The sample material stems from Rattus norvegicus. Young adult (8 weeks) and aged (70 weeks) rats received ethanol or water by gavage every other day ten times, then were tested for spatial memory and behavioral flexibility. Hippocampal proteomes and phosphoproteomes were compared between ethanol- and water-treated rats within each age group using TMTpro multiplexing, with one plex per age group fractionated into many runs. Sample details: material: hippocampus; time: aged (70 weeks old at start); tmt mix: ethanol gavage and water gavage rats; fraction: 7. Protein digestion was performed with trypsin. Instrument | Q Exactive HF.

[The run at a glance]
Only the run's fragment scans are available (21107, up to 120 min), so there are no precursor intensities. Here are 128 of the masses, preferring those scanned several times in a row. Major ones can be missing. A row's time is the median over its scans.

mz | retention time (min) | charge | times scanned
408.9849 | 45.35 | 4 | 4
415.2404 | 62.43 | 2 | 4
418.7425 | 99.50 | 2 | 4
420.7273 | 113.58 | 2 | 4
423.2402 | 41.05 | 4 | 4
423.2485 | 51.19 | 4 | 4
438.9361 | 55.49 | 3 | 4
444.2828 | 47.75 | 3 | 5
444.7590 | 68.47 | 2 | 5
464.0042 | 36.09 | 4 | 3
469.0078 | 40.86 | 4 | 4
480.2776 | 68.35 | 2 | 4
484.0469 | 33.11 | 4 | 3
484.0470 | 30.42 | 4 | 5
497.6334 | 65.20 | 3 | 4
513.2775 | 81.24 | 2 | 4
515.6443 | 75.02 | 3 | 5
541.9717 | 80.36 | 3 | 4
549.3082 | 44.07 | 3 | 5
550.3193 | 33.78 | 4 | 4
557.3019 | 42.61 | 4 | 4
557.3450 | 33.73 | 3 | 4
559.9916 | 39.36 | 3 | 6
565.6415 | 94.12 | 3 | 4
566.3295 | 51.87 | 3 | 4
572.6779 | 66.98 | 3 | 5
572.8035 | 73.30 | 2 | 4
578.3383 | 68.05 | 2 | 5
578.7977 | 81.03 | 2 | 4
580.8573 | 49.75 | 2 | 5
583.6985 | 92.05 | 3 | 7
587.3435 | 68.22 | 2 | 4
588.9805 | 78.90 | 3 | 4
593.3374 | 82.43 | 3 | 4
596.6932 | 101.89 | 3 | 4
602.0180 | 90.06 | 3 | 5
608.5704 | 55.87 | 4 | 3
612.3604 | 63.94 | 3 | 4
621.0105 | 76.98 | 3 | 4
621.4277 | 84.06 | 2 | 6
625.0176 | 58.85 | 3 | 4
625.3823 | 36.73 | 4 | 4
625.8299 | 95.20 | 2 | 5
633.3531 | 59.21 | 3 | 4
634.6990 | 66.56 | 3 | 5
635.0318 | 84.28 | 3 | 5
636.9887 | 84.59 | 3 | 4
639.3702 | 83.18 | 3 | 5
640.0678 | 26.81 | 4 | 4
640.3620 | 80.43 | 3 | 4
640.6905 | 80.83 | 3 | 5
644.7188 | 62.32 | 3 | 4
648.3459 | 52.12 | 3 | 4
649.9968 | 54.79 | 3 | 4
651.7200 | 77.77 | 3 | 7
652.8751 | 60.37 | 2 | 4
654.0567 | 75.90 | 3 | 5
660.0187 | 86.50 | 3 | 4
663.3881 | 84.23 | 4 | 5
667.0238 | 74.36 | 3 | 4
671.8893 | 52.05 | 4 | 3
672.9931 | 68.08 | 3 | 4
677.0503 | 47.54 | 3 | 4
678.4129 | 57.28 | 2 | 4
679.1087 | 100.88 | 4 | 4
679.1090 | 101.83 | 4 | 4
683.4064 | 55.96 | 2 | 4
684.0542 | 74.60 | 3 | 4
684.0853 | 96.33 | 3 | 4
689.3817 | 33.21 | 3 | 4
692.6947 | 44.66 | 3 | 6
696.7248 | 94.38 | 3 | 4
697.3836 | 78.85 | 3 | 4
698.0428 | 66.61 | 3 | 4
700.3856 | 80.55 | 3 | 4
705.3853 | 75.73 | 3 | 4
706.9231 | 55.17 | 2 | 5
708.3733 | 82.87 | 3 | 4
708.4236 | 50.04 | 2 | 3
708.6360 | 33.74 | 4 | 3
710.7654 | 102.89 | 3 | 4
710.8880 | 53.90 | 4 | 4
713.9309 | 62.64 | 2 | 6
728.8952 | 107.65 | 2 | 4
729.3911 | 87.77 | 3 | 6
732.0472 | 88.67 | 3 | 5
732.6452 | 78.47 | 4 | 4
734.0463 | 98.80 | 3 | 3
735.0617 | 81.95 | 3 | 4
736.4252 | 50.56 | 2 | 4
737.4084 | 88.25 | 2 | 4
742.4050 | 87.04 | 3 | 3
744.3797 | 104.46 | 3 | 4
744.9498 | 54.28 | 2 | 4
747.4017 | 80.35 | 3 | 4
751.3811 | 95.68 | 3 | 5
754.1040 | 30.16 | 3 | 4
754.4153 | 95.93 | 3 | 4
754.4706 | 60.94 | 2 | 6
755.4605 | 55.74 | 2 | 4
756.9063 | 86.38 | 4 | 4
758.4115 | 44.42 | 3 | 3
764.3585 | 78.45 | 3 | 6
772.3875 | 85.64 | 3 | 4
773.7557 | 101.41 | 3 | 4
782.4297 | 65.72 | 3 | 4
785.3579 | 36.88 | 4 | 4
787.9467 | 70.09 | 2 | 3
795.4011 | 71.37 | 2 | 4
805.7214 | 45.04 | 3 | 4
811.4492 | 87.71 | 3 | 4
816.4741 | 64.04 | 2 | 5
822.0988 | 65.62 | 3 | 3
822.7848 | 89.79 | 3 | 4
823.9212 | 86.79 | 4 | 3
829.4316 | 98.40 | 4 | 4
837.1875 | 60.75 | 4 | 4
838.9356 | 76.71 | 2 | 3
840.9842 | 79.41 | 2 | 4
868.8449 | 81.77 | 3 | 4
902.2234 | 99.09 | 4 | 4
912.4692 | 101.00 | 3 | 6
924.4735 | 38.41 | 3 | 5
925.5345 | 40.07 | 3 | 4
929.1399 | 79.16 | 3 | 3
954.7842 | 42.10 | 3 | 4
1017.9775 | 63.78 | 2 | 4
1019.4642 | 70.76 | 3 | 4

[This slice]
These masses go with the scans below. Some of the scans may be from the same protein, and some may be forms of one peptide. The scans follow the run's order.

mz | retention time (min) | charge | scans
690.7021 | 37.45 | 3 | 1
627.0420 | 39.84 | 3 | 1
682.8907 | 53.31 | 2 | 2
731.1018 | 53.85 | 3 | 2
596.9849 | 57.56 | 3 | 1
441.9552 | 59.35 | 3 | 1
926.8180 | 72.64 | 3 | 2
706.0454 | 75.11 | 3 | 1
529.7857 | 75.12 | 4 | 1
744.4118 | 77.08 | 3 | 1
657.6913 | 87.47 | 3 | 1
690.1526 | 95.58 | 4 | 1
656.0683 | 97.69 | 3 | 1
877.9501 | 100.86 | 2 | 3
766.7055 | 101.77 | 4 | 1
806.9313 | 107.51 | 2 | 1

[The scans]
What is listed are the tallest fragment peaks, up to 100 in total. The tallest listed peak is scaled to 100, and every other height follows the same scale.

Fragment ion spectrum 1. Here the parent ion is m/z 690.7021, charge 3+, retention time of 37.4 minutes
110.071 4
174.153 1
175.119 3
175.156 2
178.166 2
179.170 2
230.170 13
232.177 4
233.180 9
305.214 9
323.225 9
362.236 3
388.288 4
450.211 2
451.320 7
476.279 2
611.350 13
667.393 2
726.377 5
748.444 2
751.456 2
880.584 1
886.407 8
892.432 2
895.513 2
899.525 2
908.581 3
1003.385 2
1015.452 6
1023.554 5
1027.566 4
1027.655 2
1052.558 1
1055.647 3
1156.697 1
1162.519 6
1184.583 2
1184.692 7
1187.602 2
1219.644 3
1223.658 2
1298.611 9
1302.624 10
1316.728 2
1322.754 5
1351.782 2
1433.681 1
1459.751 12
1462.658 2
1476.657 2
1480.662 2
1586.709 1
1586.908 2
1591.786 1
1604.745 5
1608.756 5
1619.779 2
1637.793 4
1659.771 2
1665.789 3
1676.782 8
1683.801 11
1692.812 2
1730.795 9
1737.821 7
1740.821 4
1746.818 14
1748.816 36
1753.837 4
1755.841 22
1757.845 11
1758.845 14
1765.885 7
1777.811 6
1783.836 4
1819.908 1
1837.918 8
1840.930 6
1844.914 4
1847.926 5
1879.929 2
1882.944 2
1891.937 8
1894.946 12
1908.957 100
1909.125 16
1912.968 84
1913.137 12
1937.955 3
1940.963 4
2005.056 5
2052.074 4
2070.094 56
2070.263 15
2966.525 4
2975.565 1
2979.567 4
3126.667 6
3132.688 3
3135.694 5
Hits:
1. (tmtpro)-GNK(tmtpro)FEC(cam)DC(cam)K(tmtpro) (high, 90%)
Source protein: Leucine-rich repeat LGI family, member 2 (Lgi2, B5DF14)
Identified fragments: 2070.094 (precursor) | 611.350 (y2) | 1459.751 (b7) | 305.214 (intact tag) | 886.407 (y4) | 1184.692 (b5) | 451.320 (y1) | 1015.452 (y5) | 1162.519 (y6) | 726.377 (y3) | 908.581 (b3) | 1055.647 (b4) | 362.236 (b1) | 1027.655 (a4) | 1619.779 (b8) | 476.279 (b2) | 1591.786 (a8) | 880.584 (a3) | 1156.697 (a5)

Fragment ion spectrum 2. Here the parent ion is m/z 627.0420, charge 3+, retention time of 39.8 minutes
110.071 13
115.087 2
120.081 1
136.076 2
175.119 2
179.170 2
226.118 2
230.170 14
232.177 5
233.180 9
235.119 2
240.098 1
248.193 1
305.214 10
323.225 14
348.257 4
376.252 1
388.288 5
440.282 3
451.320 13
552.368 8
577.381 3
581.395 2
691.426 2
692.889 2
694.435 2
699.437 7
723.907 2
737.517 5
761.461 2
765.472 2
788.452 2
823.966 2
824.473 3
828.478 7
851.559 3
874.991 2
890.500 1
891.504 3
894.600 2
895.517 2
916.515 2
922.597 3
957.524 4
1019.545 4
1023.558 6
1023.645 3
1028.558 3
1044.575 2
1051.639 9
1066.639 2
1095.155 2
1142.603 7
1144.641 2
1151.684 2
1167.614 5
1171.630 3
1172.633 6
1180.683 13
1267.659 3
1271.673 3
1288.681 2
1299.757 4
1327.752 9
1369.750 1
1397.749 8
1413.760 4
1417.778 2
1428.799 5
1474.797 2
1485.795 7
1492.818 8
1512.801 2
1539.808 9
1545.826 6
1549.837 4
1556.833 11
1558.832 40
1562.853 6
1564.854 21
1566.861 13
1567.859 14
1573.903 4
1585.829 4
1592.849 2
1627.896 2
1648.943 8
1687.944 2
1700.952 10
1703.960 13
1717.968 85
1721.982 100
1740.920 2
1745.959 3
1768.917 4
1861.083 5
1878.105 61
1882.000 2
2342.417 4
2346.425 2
Hits:
1. (tmtpro)-K(tmtpro)NAEEFTK(tmtpro) (high, 90%)
Source protein: Ubiquitin-conjugating enzyme E2L 3 (Ube2l3, A0ABK0LLL1)
Identified fragments: 451.320 (y1) | 1180.683 (b5) | 305.214 (intact tag) | 1051.639 (b4) | 1327.752 (b6) | 552.368 (y2) | 828.478 (y4) | 699.437 (y3) | 1142.603 (y7) | 1428.799 (b7) | 737.517 (b1) | 957.524 (y5) | 1299.757 (a6) | 1028.558 (y6) | 922.597 (b3) | 851.559 (b2) | 1023.645 (a4) | 894.600 (a3) | 120.081 (Imm-F)

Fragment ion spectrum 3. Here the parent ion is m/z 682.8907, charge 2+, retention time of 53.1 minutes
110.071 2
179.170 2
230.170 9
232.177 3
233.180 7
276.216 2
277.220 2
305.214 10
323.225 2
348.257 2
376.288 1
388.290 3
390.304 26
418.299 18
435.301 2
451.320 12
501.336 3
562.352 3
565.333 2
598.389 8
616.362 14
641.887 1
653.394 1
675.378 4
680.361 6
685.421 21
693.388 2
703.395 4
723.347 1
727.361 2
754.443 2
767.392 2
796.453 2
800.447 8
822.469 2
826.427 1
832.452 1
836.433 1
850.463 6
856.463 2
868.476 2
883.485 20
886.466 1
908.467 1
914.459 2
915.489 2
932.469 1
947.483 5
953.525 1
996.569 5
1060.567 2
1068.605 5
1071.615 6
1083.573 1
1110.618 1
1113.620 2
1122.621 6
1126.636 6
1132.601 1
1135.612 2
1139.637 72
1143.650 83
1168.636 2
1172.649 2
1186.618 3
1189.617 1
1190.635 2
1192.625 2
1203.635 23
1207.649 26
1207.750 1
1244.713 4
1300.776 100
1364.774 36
Hits: unassigned

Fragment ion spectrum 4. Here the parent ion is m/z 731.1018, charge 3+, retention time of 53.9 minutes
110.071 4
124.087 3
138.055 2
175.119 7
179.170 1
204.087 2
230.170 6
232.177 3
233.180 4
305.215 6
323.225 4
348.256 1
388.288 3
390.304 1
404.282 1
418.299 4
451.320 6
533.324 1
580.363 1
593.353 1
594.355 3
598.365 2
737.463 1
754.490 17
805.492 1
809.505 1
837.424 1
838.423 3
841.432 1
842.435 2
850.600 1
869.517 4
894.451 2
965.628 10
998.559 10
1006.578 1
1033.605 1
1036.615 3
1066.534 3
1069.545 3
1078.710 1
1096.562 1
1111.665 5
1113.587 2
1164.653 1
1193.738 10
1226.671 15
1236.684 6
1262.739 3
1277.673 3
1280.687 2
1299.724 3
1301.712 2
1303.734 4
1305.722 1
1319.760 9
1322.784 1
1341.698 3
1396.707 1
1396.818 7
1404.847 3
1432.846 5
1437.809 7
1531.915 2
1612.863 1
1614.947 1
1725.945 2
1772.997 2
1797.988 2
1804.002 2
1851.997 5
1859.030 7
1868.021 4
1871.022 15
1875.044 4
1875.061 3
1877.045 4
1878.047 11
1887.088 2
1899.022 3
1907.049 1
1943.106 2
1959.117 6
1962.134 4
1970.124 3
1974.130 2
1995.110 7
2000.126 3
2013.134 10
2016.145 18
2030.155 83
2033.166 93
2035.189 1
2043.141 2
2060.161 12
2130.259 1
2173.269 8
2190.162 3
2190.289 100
Hits:
1. (tmtpro)-LK(tmtpro)DIDEDFK(tmtpro)R (very high, 99%)
Source protein: Atlastin GTPase 2 (Atl2, A0ABK0L7Q4)
Identified fragments: 754.490 (y3) | 1226.671 (y7) | 998.559 (y5) | 1193.738 (b5) | 965.628 (b3) | 1437.809 (b7) | 175.119 (y1) | 305.215 (intact tag) | 418.299 (b1) | 869.517 (y4) | 1341.698 (y8) | 1113.587 (y6) | 390.304 (a1) | 1322.784 (b6) | 850.600 (b2) | 1096.562 (y6-NH3) | 1078.710 (b4) | 737.463 (y3-NH3)

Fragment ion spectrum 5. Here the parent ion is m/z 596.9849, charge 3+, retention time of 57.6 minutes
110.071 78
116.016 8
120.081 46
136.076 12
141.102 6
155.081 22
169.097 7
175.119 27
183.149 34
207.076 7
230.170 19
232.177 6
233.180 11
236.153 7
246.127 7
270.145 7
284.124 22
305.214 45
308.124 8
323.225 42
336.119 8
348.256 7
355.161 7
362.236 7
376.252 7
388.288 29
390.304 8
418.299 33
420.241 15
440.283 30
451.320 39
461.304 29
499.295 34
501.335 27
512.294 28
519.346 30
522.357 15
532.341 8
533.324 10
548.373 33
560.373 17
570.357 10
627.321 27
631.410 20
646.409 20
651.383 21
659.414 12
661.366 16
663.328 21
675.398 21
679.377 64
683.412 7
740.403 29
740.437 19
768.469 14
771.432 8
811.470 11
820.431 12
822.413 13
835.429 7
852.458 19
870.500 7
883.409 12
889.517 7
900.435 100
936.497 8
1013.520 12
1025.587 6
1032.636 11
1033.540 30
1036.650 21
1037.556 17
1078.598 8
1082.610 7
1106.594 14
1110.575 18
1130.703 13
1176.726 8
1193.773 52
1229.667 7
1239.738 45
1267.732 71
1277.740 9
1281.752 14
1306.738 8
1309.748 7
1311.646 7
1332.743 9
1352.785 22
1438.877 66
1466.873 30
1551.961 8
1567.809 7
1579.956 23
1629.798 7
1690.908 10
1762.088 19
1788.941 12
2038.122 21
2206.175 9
Hits:
1. (tmtpro)-ITC(cam)PIC(cam)IDSHIR (very high, 99%)
Source protein: E3 ubiquitin-protein ligase MIB2 (Mib2, A6IUR4)
Identified fragments: 900.435 (y7) | 110.071 (Imm-H) | 679.377 (b3) | 305.214 (intact tag) | 418.299 (b1) | 519.346 (b2) | 740.403 (y6) | 512.294 (y4) | 501.335 (b2-H2O) | 627.321 (y5) | 175.119 (y1) | 651.383 (a3) | 1110.575 (y9) | 661.366 (b3-H2O) | 1788.941 (precursor) | 1013.520 (y8) | 883.409 (y7-NH3) | 390.304 (a1) | 889.517 (b5)

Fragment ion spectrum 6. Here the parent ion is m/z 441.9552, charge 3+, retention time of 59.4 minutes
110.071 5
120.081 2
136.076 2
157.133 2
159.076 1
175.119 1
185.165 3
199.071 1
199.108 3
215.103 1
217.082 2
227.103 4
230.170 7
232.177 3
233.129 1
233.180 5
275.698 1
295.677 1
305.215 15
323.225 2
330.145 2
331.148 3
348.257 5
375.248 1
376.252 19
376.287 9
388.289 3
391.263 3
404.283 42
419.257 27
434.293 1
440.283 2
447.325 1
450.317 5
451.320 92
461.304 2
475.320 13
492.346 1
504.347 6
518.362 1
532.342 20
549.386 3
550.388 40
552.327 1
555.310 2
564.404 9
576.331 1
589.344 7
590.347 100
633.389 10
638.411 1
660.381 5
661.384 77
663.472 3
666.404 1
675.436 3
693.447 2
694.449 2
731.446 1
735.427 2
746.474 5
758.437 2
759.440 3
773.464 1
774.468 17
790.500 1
Hits:
1. (tmtpro)-AVDALVK(tmtpro) (very high, 99%)
Source protein: Mothers against decapentaplegic homolog 5 (Smad5, Q9R1V3) (or a close relative)
Identified fragments: 590.347 (b3) | 451.320 (y1) | 661.384 (b4) | 550.388 (y2) | 376.252 (b1) | 774.468 (b5) | 305.215 (intact tag) | 475.320 (b2) | 633.389 (a4) | 746.474 (a5) | 348.257 (a1) | 663.472 (y3) | 447.325 (a2) | 215.103 (int VD) | 275.698 (y2++) | 434.293 (y1-NH3)

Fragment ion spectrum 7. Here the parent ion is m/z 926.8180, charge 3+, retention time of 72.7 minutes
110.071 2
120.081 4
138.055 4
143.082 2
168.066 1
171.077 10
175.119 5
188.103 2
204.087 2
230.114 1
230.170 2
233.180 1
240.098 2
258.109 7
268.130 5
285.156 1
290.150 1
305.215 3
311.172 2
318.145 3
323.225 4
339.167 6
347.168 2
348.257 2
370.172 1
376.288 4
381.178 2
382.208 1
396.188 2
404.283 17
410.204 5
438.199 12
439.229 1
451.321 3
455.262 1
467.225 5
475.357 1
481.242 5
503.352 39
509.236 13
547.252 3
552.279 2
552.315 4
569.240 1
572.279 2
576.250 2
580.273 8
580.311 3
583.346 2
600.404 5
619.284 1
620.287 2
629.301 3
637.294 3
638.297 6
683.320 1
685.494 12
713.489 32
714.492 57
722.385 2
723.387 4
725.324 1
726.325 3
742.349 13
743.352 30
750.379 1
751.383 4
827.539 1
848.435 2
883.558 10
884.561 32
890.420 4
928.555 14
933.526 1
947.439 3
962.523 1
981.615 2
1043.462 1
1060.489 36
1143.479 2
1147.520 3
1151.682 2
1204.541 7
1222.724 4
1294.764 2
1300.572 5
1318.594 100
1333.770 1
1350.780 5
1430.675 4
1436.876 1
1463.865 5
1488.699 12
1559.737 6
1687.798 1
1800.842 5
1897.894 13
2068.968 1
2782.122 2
Hits:
1. (tmtpro)-VVPLP(ox)GPP(ox)GAAGLP(ox)GSP(ox)GFP(ox)GPQGDR (very low, 15%)
2. (tmtpro)-VVPLP(ox)GP(ox)P(ox)GAAGLP(ox)GSPGFP(ox)GPQGDR (very low, 10%)
3. (tmtpro)-VVPLP(ox)GP(ox)P(ox)GAAGLPGSP(ox)GFP(ox)GPQGDR (very low, 10%)
Source protein: Collagen type IV alpha 1 chain (Col4a1, F1MA59), if the peptide is right
Identified fragments for the first candidate: 503.352 (b2) | 713.489 (b4) | 404.283 (b1) | 509.236 (int P(ox)GPP(ox)GA) | 742.349 (y7) | 438.199 (int P(ox)GPP(ox)G) | 685.494 (a4) | 883.558 (b6) | 258.109 (int P(ox)GS) | 339.167 (int PP(ox)GA) | 600.404 (b3) | 467.225 (int PP(ox)GAAG) | 175.119 (y1) | 410.204 (int PP(ox)GAA) | 268.130 (int P(ox)GP) | 376.288 (a1) | 120.081 (Imm-F) | 305.215 (intact tag) | 629.301 (y6) | 318.145 (int P(ox)GF) | 572.279 (y5) | 396.188 (int P(ox)GPQ) | 347.168 (y3) | 381.178 (int P(ox)GPP(ox)) | 240.098 (int P(ox)GS-H2O) | 475.357 (a2) | 725.324 (y7-NH3) | 370.172 (int P(ox)GAAG) | 290.150 (y2)

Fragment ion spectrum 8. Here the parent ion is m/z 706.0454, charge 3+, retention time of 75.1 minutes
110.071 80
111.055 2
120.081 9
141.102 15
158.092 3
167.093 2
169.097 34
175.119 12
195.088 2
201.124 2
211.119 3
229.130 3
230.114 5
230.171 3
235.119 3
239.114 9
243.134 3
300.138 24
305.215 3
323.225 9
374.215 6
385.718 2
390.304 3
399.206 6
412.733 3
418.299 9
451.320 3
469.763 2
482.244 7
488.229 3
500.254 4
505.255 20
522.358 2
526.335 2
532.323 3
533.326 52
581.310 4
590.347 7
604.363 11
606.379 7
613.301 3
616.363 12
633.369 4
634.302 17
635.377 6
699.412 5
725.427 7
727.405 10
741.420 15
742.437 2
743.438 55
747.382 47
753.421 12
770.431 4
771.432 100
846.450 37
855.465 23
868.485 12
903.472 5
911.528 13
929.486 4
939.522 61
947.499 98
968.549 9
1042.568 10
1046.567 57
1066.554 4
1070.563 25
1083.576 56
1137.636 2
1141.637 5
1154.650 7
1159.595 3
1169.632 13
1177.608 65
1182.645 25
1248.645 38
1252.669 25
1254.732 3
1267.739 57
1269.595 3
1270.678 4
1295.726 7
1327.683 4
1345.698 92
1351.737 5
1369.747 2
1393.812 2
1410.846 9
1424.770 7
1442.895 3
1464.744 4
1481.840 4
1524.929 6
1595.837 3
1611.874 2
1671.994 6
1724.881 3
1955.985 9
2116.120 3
Hits:
1. (tmtpro)-LDTHPAMVTVLEMGAAR (very high, 99%)
Source protein: Heat shock protein 75 kDa, mitochondrial (Trap1, Q5XHZ0)
Identified fragments: 771.432 (b4) | 947.499 (y9) | 1345.698 (y13) | 110.071 (Imm-H) | 1177.608 (y11) | 939.522 (b6) | 1046.567 (y10) | 743.438 (a4) | 533.326 (b2) | 747.382 (y7) | 1248.645 (y12) | 846.450 (y8) | 169.097 (int PA) | 1070.563 (b7) | 1252.669 (b9-H2O) | 300.138 (int PAM) | 505.255 (y5) | 634.302 (y6) | 141.102 (int PA-CO) | 1169.632 (b8) | 911.528 (a6) | 753.421 (b4-H2O) | 616.363 (b3-H2O) | 868.485 (b5) | 175.119 (y1) | 1042.568 (a7) | 418.299 (b1) | 239.114 (int TH) | 606.379 (a3) | 399.206 (int PAMV) | 374.215 (y4) | 1141.637 (a8) | 1351.737 (b10-H2O) | 1270.678 (b9) | 1464.744 (y14-H2O) | 929.486 (y9-H2O) | 1327.683 (y13-H2O) | 500.254 (int PAMVT) | 488.229 (y5-NH3) | 211.119 (int TH-CO) | 235.119 (int HP) | 2116.120 (precursor) | 390.304 (a1) | 229.130 (y2-NH3) | 305.215 (intact tag) | 1159.595 (y11-H2O) | 243.134 (int LE) | 158.092 (y1-NH3) | 1369.747 (b10) | 1611.874 (b12) | 201.124 (int VT)

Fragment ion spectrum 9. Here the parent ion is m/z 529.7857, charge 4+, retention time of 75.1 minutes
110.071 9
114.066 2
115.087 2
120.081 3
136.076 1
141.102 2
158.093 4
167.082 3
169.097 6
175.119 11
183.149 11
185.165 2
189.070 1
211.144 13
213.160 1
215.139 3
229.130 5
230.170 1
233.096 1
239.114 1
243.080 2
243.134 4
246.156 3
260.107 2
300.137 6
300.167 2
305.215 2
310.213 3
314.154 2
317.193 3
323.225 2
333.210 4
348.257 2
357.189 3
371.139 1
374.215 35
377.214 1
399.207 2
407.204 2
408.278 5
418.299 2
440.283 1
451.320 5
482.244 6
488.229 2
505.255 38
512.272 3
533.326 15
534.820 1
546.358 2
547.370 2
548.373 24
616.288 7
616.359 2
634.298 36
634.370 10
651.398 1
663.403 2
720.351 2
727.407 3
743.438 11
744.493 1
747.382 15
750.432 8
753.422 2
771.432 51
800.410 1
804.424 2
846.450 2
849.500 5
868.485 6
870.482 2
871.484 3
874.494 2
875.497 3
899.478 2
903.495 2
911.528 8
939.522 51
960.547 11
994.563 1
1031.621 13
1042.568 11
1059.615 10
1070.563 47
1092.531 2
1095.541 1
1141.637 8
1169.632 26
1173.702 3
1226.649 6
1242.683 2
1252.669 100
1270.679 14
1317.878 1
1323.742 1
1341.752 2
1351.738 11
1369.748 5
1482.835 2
The same neutral mass as scan 8, in a different charge state and at about the same time. Shared peaks include scan 8's b9, b10, y1, y4, y5, y6, y7 and y8.
Hits:
1. (tmtpro)-LDTHPAMVTVLEMGAAR (very high, 99%)
Source protein: Heat shock protein 75 kDa, mitochondrial (Trap1, Q5XHZ0)
Identified fragments: 1252.669 (b9-H2O) | 771.432 (b4) | 939.522 (b6) | 1070.563 (b7) | 505.255 (y5) | 634.298 (y6) | 374.215 (y4) | 1169.632 (b8) | 747.382 (y7) | 533.326 (b2) | 1270.679 (b9) | 1351.738 (b10-H2O) | 1042.568 (a7) | 743.438 (a4) | 175.119 (y1) | 634.370 (b3) | 110.071 (Imm-H) | 911.528 (a6) | 1141.637 (a8) | 616.288 (y6-H2O) | 169.097 (int PA) | 868.485 (b5) | 300.137 (int PAM) | 229.130 (y2-NH3) | 1369.748 (b10) | 243.134 (int LE) | 158.093 (y1-NH3) | 357.189 (y4-NH3) | 215.139 (int LE-CO) | 246.156 (y2) | 317.193 (y3) | 399.207 (int PAMV) | 305.215 (intact tag) | 1242.683 (a9) | 260.107 (int MGA) | 185.165 (int VL-CO) | 1341.752 (a10) | 616.359 (b3-H2O) | 846.450 (y8) | 407.204 (int THPA) | 418.299 (b1) | 753.422 (b4-H2O) | 1482.835 (b11) | 488.229 (y5-NH3) | 300.167 (y3-NH3) | 141.102 (int PA-CO) | 377.214 (b4-H2O++) | 213.160 (int VL) | 189.070 (int MG) | 239.114 (int TH)

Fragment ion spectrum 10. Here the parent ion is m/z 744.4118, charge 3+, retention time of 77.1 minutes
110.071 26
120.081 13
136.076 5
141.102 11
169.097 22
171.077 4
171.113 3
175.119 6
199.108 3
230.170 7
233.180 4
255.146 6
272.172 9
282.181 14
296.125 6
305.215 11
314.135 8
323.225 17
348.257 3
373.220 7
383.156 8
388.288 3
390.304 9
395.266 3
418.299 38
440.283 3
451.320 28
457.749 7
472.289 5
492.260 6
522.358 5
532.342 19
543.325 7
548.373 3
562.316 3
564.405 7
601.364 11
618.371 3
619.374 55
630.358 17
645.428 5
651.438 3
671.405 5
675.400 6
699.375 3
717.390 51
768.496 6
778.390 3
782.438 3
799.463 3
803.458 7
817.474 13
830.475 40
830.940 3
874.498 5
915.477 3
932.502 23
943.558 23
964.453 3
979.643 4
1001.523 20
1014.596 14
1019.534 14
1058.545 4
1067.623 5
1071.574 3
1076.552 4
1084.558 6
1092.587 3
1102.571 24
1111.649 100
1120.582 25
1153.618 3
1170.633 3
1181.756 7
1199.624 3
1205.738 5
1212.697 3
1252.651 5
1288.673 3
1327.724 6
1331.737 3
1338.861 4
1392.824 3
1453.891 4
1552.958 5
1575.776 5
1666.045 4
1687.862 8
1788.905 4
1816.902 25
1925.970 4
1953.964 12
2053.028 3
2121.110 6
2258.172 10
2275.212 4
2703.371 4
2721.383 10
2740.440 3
Hits:
1. (tmtpro)-LNSPTDSTPALLSSAVTPR (very high, 99%)
Source protein: Regulator of cell cycle RGCC (Rgcc, Q9Z2P4)
Identified fragments: 1111.649 (y11) | 619.374 (b3) | 717.390 (y7) | 830.475 (y8) | 418.299 (b1) | 1120.582 (b8) | 1102.571 (b8-H2O) | 932.502 (b6) | 943.558 (y9) | 169.097 (int PA) | 1001.523 (b7-H2O) | 532.342 (b2) | 630.358 (y6) | 282.181 (int PAL) | 1019.534 (b7) | 1014.596 (y10) | 817.474 (b5) | 601.364 (b3-H2O) | 305.215 (intact tag) | 141.102 (int PA-CO) | 272.172 (y2) | 390.304 (a1) | 314.135 (int PTD) | 373.220 (y3) | 543.325 (y5) | 296.125 (int PTD-H2O) | 255.146 (y2-NH3) | 175.119 (y1) | 472.289 (y4) | 171.113 (int AV) | 1092.587 (a8) | 1288.673 (b10) | 199.108 (int PT) | 699.375 (y7-H2O) | 1199.624 (b9-H2O) | 799.463 (b5-H2O) | 915.477 (b6-NH3) | 1212.697 (y12) | 395.266 (int PALL)

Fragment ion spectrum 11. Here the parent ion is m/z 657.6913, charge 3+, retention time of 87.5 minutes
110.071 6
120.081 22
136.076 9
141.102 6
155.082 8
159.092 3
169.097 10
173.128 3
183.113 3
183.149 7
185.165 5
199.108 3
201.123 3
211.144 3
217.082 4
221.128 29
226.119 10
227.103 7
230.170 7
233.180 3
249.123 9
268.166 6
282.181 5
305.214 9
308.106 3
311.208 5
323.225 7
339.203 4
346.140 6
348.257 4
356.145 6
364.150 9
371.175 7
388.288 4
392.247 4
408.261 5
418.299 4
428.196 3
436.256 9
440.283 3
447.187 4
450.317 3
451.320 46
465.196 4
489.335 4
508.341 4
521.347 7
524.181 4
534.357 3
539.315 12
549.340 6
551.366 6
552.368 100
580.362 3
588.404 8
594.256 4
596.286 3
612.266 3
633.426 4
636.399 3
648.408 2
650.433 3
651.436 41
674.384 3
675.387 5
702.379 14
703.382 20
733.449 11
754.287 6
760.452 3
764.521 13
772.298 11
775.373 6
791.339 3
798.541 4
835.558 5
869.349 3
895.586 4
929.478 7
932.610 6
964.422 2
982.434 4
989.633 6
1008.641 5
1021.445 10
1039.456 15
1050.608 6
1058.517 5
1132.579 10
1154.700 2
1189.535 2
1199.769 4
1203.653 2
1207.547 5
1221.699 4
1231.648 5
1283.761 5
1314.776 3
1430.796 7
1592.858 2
Hits:
1. TFDTFC(cam)PLGPALVTK(tmtpro) (very high, 99%)
Source protein: Oxaloacetate tautomerase Fahd2a, mitochondrial (Fahd2a, B2RYW9)
Identified fragments: 552.368 (y2) | 451.320 (y1) | 651.436 (y3) | 221.128 (a2) | 120.081 (Imm-F) | 1039.456 (b9) | 764.521 (y4) | 772.298 (b6) | 226.119 (int GPA) | 169.097 (int PA) | 1021.445 (b9-H2O) | 249.123 (b2) | 436.256 (int PLGPA) | 305.214 (intact tag) | 364.150 (b3) | 155.082 (int GP) | 183.149 (int PL-CO) | 371.175 (int C(cam)PL) | 141.102 (int PA-CO) | 549.340 (int PLGPAL) | 268.166 (int PLG) | 932.610 (y6) | 754.287 (b6-H2O) | 346.140 (b3-H2O) | 989.633 (y7) | 282.181 (int PAL) | 835.558 (y5) | 1207.547 (b11) | 447.187 (b4-H2O) | 465.196 (b4) | 217.082 (int DT) | 594.256 (b5-H2O) | 982.434 (b8) | 1199.769 (y9) | 339.203 (int LGPA) | 524.181 (int DTFC(cam)) | 633.426 (y3-H2O) | 869.349 (b7) | 211.144 (int PL) | 201.123 (int VT) | 428.196 (int C(cam)PLG) | 612.266 (b5) | 173.128 (int VT-CO) | 534.357 (y2-H2O) | 308.106 (int FC(cam)) | 183.113 (int VT-H2O) | 964.422 (b8-H2O) | 1189.535 (b11-H2O)

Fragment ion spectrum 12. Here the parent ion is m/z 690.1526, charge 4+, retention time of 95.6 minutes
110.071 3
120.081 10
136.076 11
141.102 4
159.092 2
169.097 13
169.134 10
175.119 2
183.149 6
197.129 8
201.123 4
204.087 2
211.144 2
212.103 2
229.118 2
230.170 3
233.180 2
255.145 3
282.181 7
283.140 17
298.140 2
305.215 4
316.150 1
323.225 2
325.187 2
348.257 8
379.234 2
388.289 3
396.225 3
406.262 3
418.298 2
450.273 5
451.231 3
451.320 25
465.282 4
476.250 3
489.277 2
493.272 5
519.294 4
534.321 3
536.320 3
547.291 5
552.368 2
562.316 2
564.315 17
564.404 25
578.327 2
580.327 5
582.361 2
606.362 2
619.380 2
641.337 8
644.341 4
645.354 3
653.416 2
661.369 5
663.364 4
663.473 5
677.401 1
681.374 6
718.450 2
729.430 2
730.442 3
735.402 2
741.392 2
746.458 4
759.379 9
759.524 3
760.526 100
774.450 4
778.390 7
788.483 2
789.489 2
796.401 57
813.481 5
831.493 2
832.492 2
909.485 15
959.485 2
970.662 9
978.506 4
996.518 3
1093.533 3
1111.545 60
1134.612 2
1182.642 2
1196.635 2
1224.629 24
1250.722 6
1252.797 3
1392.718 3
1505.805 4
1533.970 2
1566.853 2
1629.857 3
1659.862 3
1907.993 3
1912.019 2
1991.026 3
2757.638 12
Hits:
1. (tmtpro)-TSSTDLSDIPALPANPIPVIK(tmtpro) (very high, 99%)
Source protein: Poly(A) polymerase (Papola, A0A8I6A6U9)
Identified fragments: 760.526 (y4) | 1111.545 (b8) | 796.401 (b5) | 564.404 (y2) | 451.320 (y1) | 1224.629 (b9) | 283.140 (int PAN) | 564.315 (int PALPAN) | 909.485 (b6) | 169.097 (int PA) | 169.134 (int PV-CO) | 970.662 (y6) | 197.129 (int PV) | 282.181 (int IPA) | 778.390 (b5-H2O) | 681.374 (b4) | 183.149 (int IP-CO) | 663.473 (y3) | 580.327 (b3) | 450.273 (int PALPA) | 141.102 (int PA-CO) | 305.215 (intact tag) | 663.364 (b4-H2O) | 1505.805 (b12) | 978.506 (b7-H2O) | 201.123 (int LS) | 406.262 (b1) | 1093.533 (b8-H2O) | 1392.718 (b11) | 996.518 (b7) | 1252.797 (y9) | 396.225 (int LPAN) | 379.234 (int PALP) | 562.316 (b3-H2O) | 212.103 (int NP) | 325.187 (int NPI) | 298.140 (int DLS-H2O) | 1533.970 (y12) | 1196.635 (a9) | 211.144 (int IP) | 229.118 (int DL) | 316.150 (int DLS)

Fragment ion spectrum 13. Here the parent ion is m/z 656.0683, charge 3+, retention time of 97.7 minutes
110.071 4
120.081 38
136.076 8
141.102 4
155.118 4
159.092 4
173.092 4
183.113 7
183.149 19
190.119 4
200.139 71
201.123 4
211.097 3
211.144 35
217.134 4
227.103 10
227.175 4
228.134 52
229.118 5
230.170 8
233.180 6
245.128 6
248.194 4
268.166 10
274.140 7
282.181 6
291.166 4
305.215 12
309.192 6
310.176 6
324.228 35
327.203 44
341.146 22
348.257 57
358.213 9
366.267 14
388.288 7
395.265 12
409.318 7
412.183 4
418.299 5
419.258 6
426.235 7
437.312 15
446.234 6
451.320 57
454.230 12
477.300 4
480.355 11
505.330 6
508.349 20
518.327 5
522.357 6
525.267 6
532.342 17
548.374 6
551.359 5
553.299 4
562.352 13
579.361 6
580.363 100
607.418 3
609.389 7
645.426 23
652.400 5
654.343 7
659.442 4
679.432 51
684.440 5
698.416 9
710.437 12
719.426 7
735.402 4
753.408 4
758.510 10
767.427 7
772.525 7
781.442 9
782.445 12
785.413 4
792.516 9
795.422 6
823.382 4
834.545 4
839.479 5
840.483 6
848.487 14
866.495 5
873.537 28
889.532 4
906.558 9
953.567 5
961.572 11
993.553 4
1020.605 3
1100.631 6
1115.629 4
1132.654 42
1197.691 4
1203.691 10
Hits:
1. NLVPLLLAPENLVEK(tmtpro) (very high, 99%)
Source protein: Atlastin GTPase 2 (Atl2, A0ABK0L7Q4)
Identified fragments: 580.363 (y2) | 200.139 (a2) | 451.320 (y1) | 228.134 (b2) | 679.432 (y3) | 327.203 (b3) | 1132.654 (y7) | 324.228 (int PLL) | 341.146 (int PEN) | 508.349 (int PLLLA) | 437.312 (int PLLL) | 562.352 (y2-H2O) | 305.215 (intact tag) | 454.230 (int PENL) | 395.265 (int LLAP) | 1203.691 (y8) | 792.516 (y4) | 906.558 (y5) | 310.176 (b3-NH3) | 282.181 (int LAP) | 309.192 (b3-H2O) | 1115.629 (y7-NH3) | 834.545 (b8) | 553.299 (int PENLV) | 889.532 (y5-NH3) | 412.183 (int APEN)

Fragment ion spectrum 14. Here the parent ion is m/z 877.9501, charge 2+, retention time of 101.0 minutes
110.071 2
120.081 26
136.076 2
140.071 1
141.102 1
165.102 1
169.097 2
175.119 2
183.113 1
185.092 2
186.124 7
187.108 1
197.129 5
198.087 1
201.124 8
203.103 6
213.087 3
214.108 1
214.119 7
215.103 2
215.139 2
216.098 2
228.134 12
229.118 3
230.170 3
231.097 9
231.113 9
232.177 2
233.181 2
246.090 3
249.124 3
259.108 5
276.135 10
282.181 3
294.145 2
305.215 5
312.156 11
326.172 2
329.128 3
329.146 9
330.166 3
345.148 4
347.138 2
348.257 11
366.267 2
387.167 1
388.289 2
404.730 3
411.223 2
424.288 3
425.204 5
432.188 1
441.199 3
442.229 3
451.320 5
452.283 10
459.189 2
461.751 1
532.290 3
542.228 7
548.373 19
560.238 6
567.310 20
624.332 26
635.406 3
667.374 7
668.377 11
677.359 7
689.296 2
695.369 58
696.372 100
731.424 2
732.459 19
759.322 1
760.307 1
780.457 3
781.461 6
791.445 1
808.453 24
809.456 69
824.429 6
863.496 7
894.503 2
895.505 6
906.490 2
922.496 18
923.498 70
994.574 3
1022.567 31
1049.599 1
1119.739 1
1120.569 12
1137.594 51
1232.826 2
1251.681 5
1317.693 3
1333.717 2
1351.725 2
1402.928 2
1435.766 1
Hits: not identified

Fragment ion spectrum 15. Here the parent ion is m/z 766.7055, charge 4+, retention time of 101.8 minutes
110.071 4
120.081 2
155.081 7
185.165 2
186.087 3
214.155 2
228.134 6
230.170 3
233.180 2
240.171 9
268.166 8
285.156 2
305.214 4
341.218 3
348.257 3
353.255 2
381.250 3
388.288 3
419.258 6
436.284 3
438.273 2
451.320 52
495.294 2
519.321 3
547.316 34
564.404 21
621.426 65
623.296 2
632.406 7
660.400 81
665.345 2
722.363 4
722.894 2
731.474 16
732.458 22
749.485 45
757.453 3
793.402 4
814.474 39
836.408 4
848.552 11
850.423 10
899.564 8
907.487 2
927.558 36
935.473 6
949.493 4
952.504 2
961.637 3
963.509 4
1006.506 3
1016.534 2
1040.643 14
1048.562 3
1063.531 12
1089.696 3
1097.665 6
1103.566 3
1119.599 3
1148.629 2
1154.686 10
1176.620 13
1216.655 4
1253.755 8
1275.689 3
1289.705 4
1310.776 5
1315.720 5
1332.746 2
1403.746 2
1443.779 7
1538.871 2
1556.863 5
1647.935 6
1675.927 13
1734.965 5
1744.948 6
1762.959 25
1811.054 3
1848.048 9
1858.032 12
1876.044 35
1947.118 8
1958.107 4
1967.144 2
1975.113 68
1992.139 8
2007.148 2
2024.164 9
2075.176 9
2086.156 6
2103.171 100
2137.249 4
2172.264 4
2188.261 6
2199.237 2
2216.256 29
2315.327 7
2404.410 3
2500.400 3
Hits:
1. (tmtpro)-NQLPGILGGVGPMHSLVQLVQGLK(tmtpro) (very high, 99%)
Source protein: Autophagy related 2B (Atg2b, F1MAF8)
Identified fragments: 2103.171 (b18) | 660.400 (b3) | 1975.113 (b17) | 621.426 (y3) | 451.320 (y1) | 749.485 (y4) | 814.474 (b5) | 927.558 (b6) | 1876.044 (b16) | 547.316 (b2) | 2216.256 (b19) | 1762.959 (b15) | 732.458 (y4-NH3) | 564.404 (y2) | 731.474 (y4-H2O) | 1040.643 (b7) | 1675.927 (b14) | 1858.032 (b16-H2O) | 848.552 (y5) | 1154.686 (b9) | 2075.176 (a18) | 1848.048 (a16) | 2024.164 (y17) | 899.564 (a6) | 268.166 (int LPG) | 1947.118 (a17) | 1253.755 (b10) | 155.081 (int PG) | 2315.327 (b20) | 632.406 (a3) | 2086.156 (b18-NH3) | 1097.665 (b8) | 228.134 (int VQ) | 2188.261 (a19) | 1744.948 (b15-H2O) | 419.258 (b1) | 1647.935 (a14) | 1734.965 (a15) | 1310.776 (b11) | 305.214 (intact tag) | 2137.249 (y18) | 110.071 (Imm-H) | 519.321 (a2) | 961.637 (y6) | 2500.400 (b22) | 757.453 (b4) | 1089.696 (y7) | 381.250 (int LPGI) | 1811.054 (y14) | 2404.410 (y21) | 186.087 (int QG) | 341.218 (int LVQ) | 2199.237 (b19-NH3) | 2007.148 (y17-NH3) | 1967.144 (y16) | 285.156 (int VQG) | 1538.871 (b13) | 438.273 (int PGILG) | 665.345 (int PMHSLV) | 495.294 (int PGILGG)

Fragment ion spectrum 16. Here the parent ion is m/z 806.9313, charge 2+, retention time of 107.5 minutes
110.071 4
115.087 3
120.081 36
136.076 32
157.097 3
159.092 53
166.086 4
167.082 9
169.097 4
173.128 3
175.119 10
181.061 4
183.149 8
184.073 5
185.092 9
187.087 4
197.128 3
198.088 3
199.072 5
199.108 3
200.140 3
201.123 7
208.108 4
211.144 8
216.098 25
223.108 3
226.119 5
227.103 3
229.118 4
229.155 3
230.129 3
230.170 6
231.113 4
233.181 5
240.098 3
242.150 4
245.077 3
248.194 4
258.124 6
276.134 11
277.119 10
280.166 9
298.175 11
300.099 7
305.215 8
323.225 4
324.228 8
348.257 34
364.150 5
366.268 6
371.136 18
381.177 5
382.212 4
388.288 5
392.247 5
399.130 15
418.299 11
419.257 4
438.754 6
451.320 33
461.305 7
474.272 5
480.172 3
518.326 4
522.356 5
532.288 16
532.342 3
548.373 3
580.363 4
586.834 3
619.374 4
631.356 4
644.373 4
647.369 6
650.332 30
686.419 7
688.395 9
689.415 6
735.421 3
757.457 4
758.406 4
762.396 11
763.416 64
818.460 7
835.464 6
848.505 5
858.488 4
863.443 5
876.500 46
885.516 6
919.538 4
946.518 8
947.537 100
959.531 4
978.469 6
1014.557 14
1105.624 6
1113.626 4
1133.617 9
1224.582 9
Hits:
1. (tmtpro)-TEDLIAWVSQF (very high, 99%)
Source protein: Oxaloacetate tautomerase Fahd2a, mitochondrial (Fahd2a, B2RYW9)
Identified fragments: 947.537 (b6) | 763.416 (b4) | 159.092 (Imm-W) | 876.500 (b5) | 120.081 (Imm-F) | 650.332 (b3) | 276.134 (y2-H2O) | 277.119 (y2-NH3) | 1133.617 (b7) | 305.215 (intact tag) | 1105.624 (a7) | 848.505 (a5) | 364.150 (y3-NH3) | 381.177 (y3) | 166.086 (y1) | 858.488 (b5-H2O) | 919.538 (a6) | 735.421 (a4)

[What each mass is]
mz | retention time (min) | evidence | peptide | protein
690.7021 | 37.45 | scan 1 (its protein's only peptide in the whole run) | (tmtpro)-GNK(tmtpro)FEC(cam)DC(cam)K(tmtpro) | Lgi2 (rests on one peptide)
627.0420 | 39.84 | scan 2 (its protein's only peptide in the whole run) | (tmtpro)-K(tmtpro)NAEEFTK(tmtpro) | Ube2l3 (rests on one peptide)
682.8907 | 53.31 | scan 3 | unknown | -
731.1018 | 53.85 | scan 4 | (tmtpro)-LK(tmtpro)DIDEDFK(tmtpro)R | Atl2
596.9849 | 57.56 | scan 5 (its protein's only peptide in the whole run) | (tmtpro)-ITC(cam)PIC(cam)IDSHIR | Mib2 (rests on one peptide)
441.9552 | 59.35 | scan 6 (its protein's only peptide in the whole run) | (tmtpro)-AVDALVK(tmtpro) | Smad5 (or a close relative) (rests on one peptide)
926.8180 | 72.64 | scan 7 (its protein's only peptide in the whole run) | (tmtpro)-VVPLP(ox)GPP(ox)GAAGLP(ox)GSP(ox)GFP(ox)GPQGDR (only a guess) | Col4a1, if the peptide is right (rests on one peptide)
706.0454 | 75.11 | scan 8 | (tmtpro)-LDTHPAMVTVLEMGAAR | Trap1
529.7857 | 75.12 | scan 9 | (tmtpro)-LDTHPAMVTVLEMGAAR | Trap1
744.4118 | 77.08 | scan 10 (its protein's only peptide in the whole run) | (tmtpro)-LNSPTDSTPALLSSAVTPR | Rgcc (rests on one peptide)
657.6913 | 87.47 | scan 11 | TFDTFC(cam)PLGPALVTK(tmtpro) | Fahd2a
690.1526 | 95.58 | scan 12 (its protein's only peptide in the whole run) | (tmtpro)-TSSTDLSDIPALPANPIPVIK(tmtpro) | Papola (rests on one peptide)
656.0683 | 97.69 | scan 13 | NLVPLLLAPENLVEK(tmtpro) | Atl2
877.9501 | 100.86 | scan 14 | unknown | -
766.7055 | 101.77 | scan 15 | (tmtpro)-NQLPGILGGVGPMHSLVQLVQGLK(tmtpro) | Atg2b
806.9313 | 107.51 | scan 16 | (tmtpro)-TEDLIAWVSQF | Fahd2a

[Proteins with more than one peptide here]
- Scans 4 and 13: 2 peptides of Atlastin GTPase 2 (Atl2, A0ABK0L7Q4). These scans cover residues 313-322 and 326-340 of its 583 residues.
- Scans 11 and 16: 2 peptides of Oxaloacetate tautomerase Fahd2a, mitochondrial (Fahd2a, B2RYW9). These scans cover residues 209-223 and 255-265 of its 313 residues.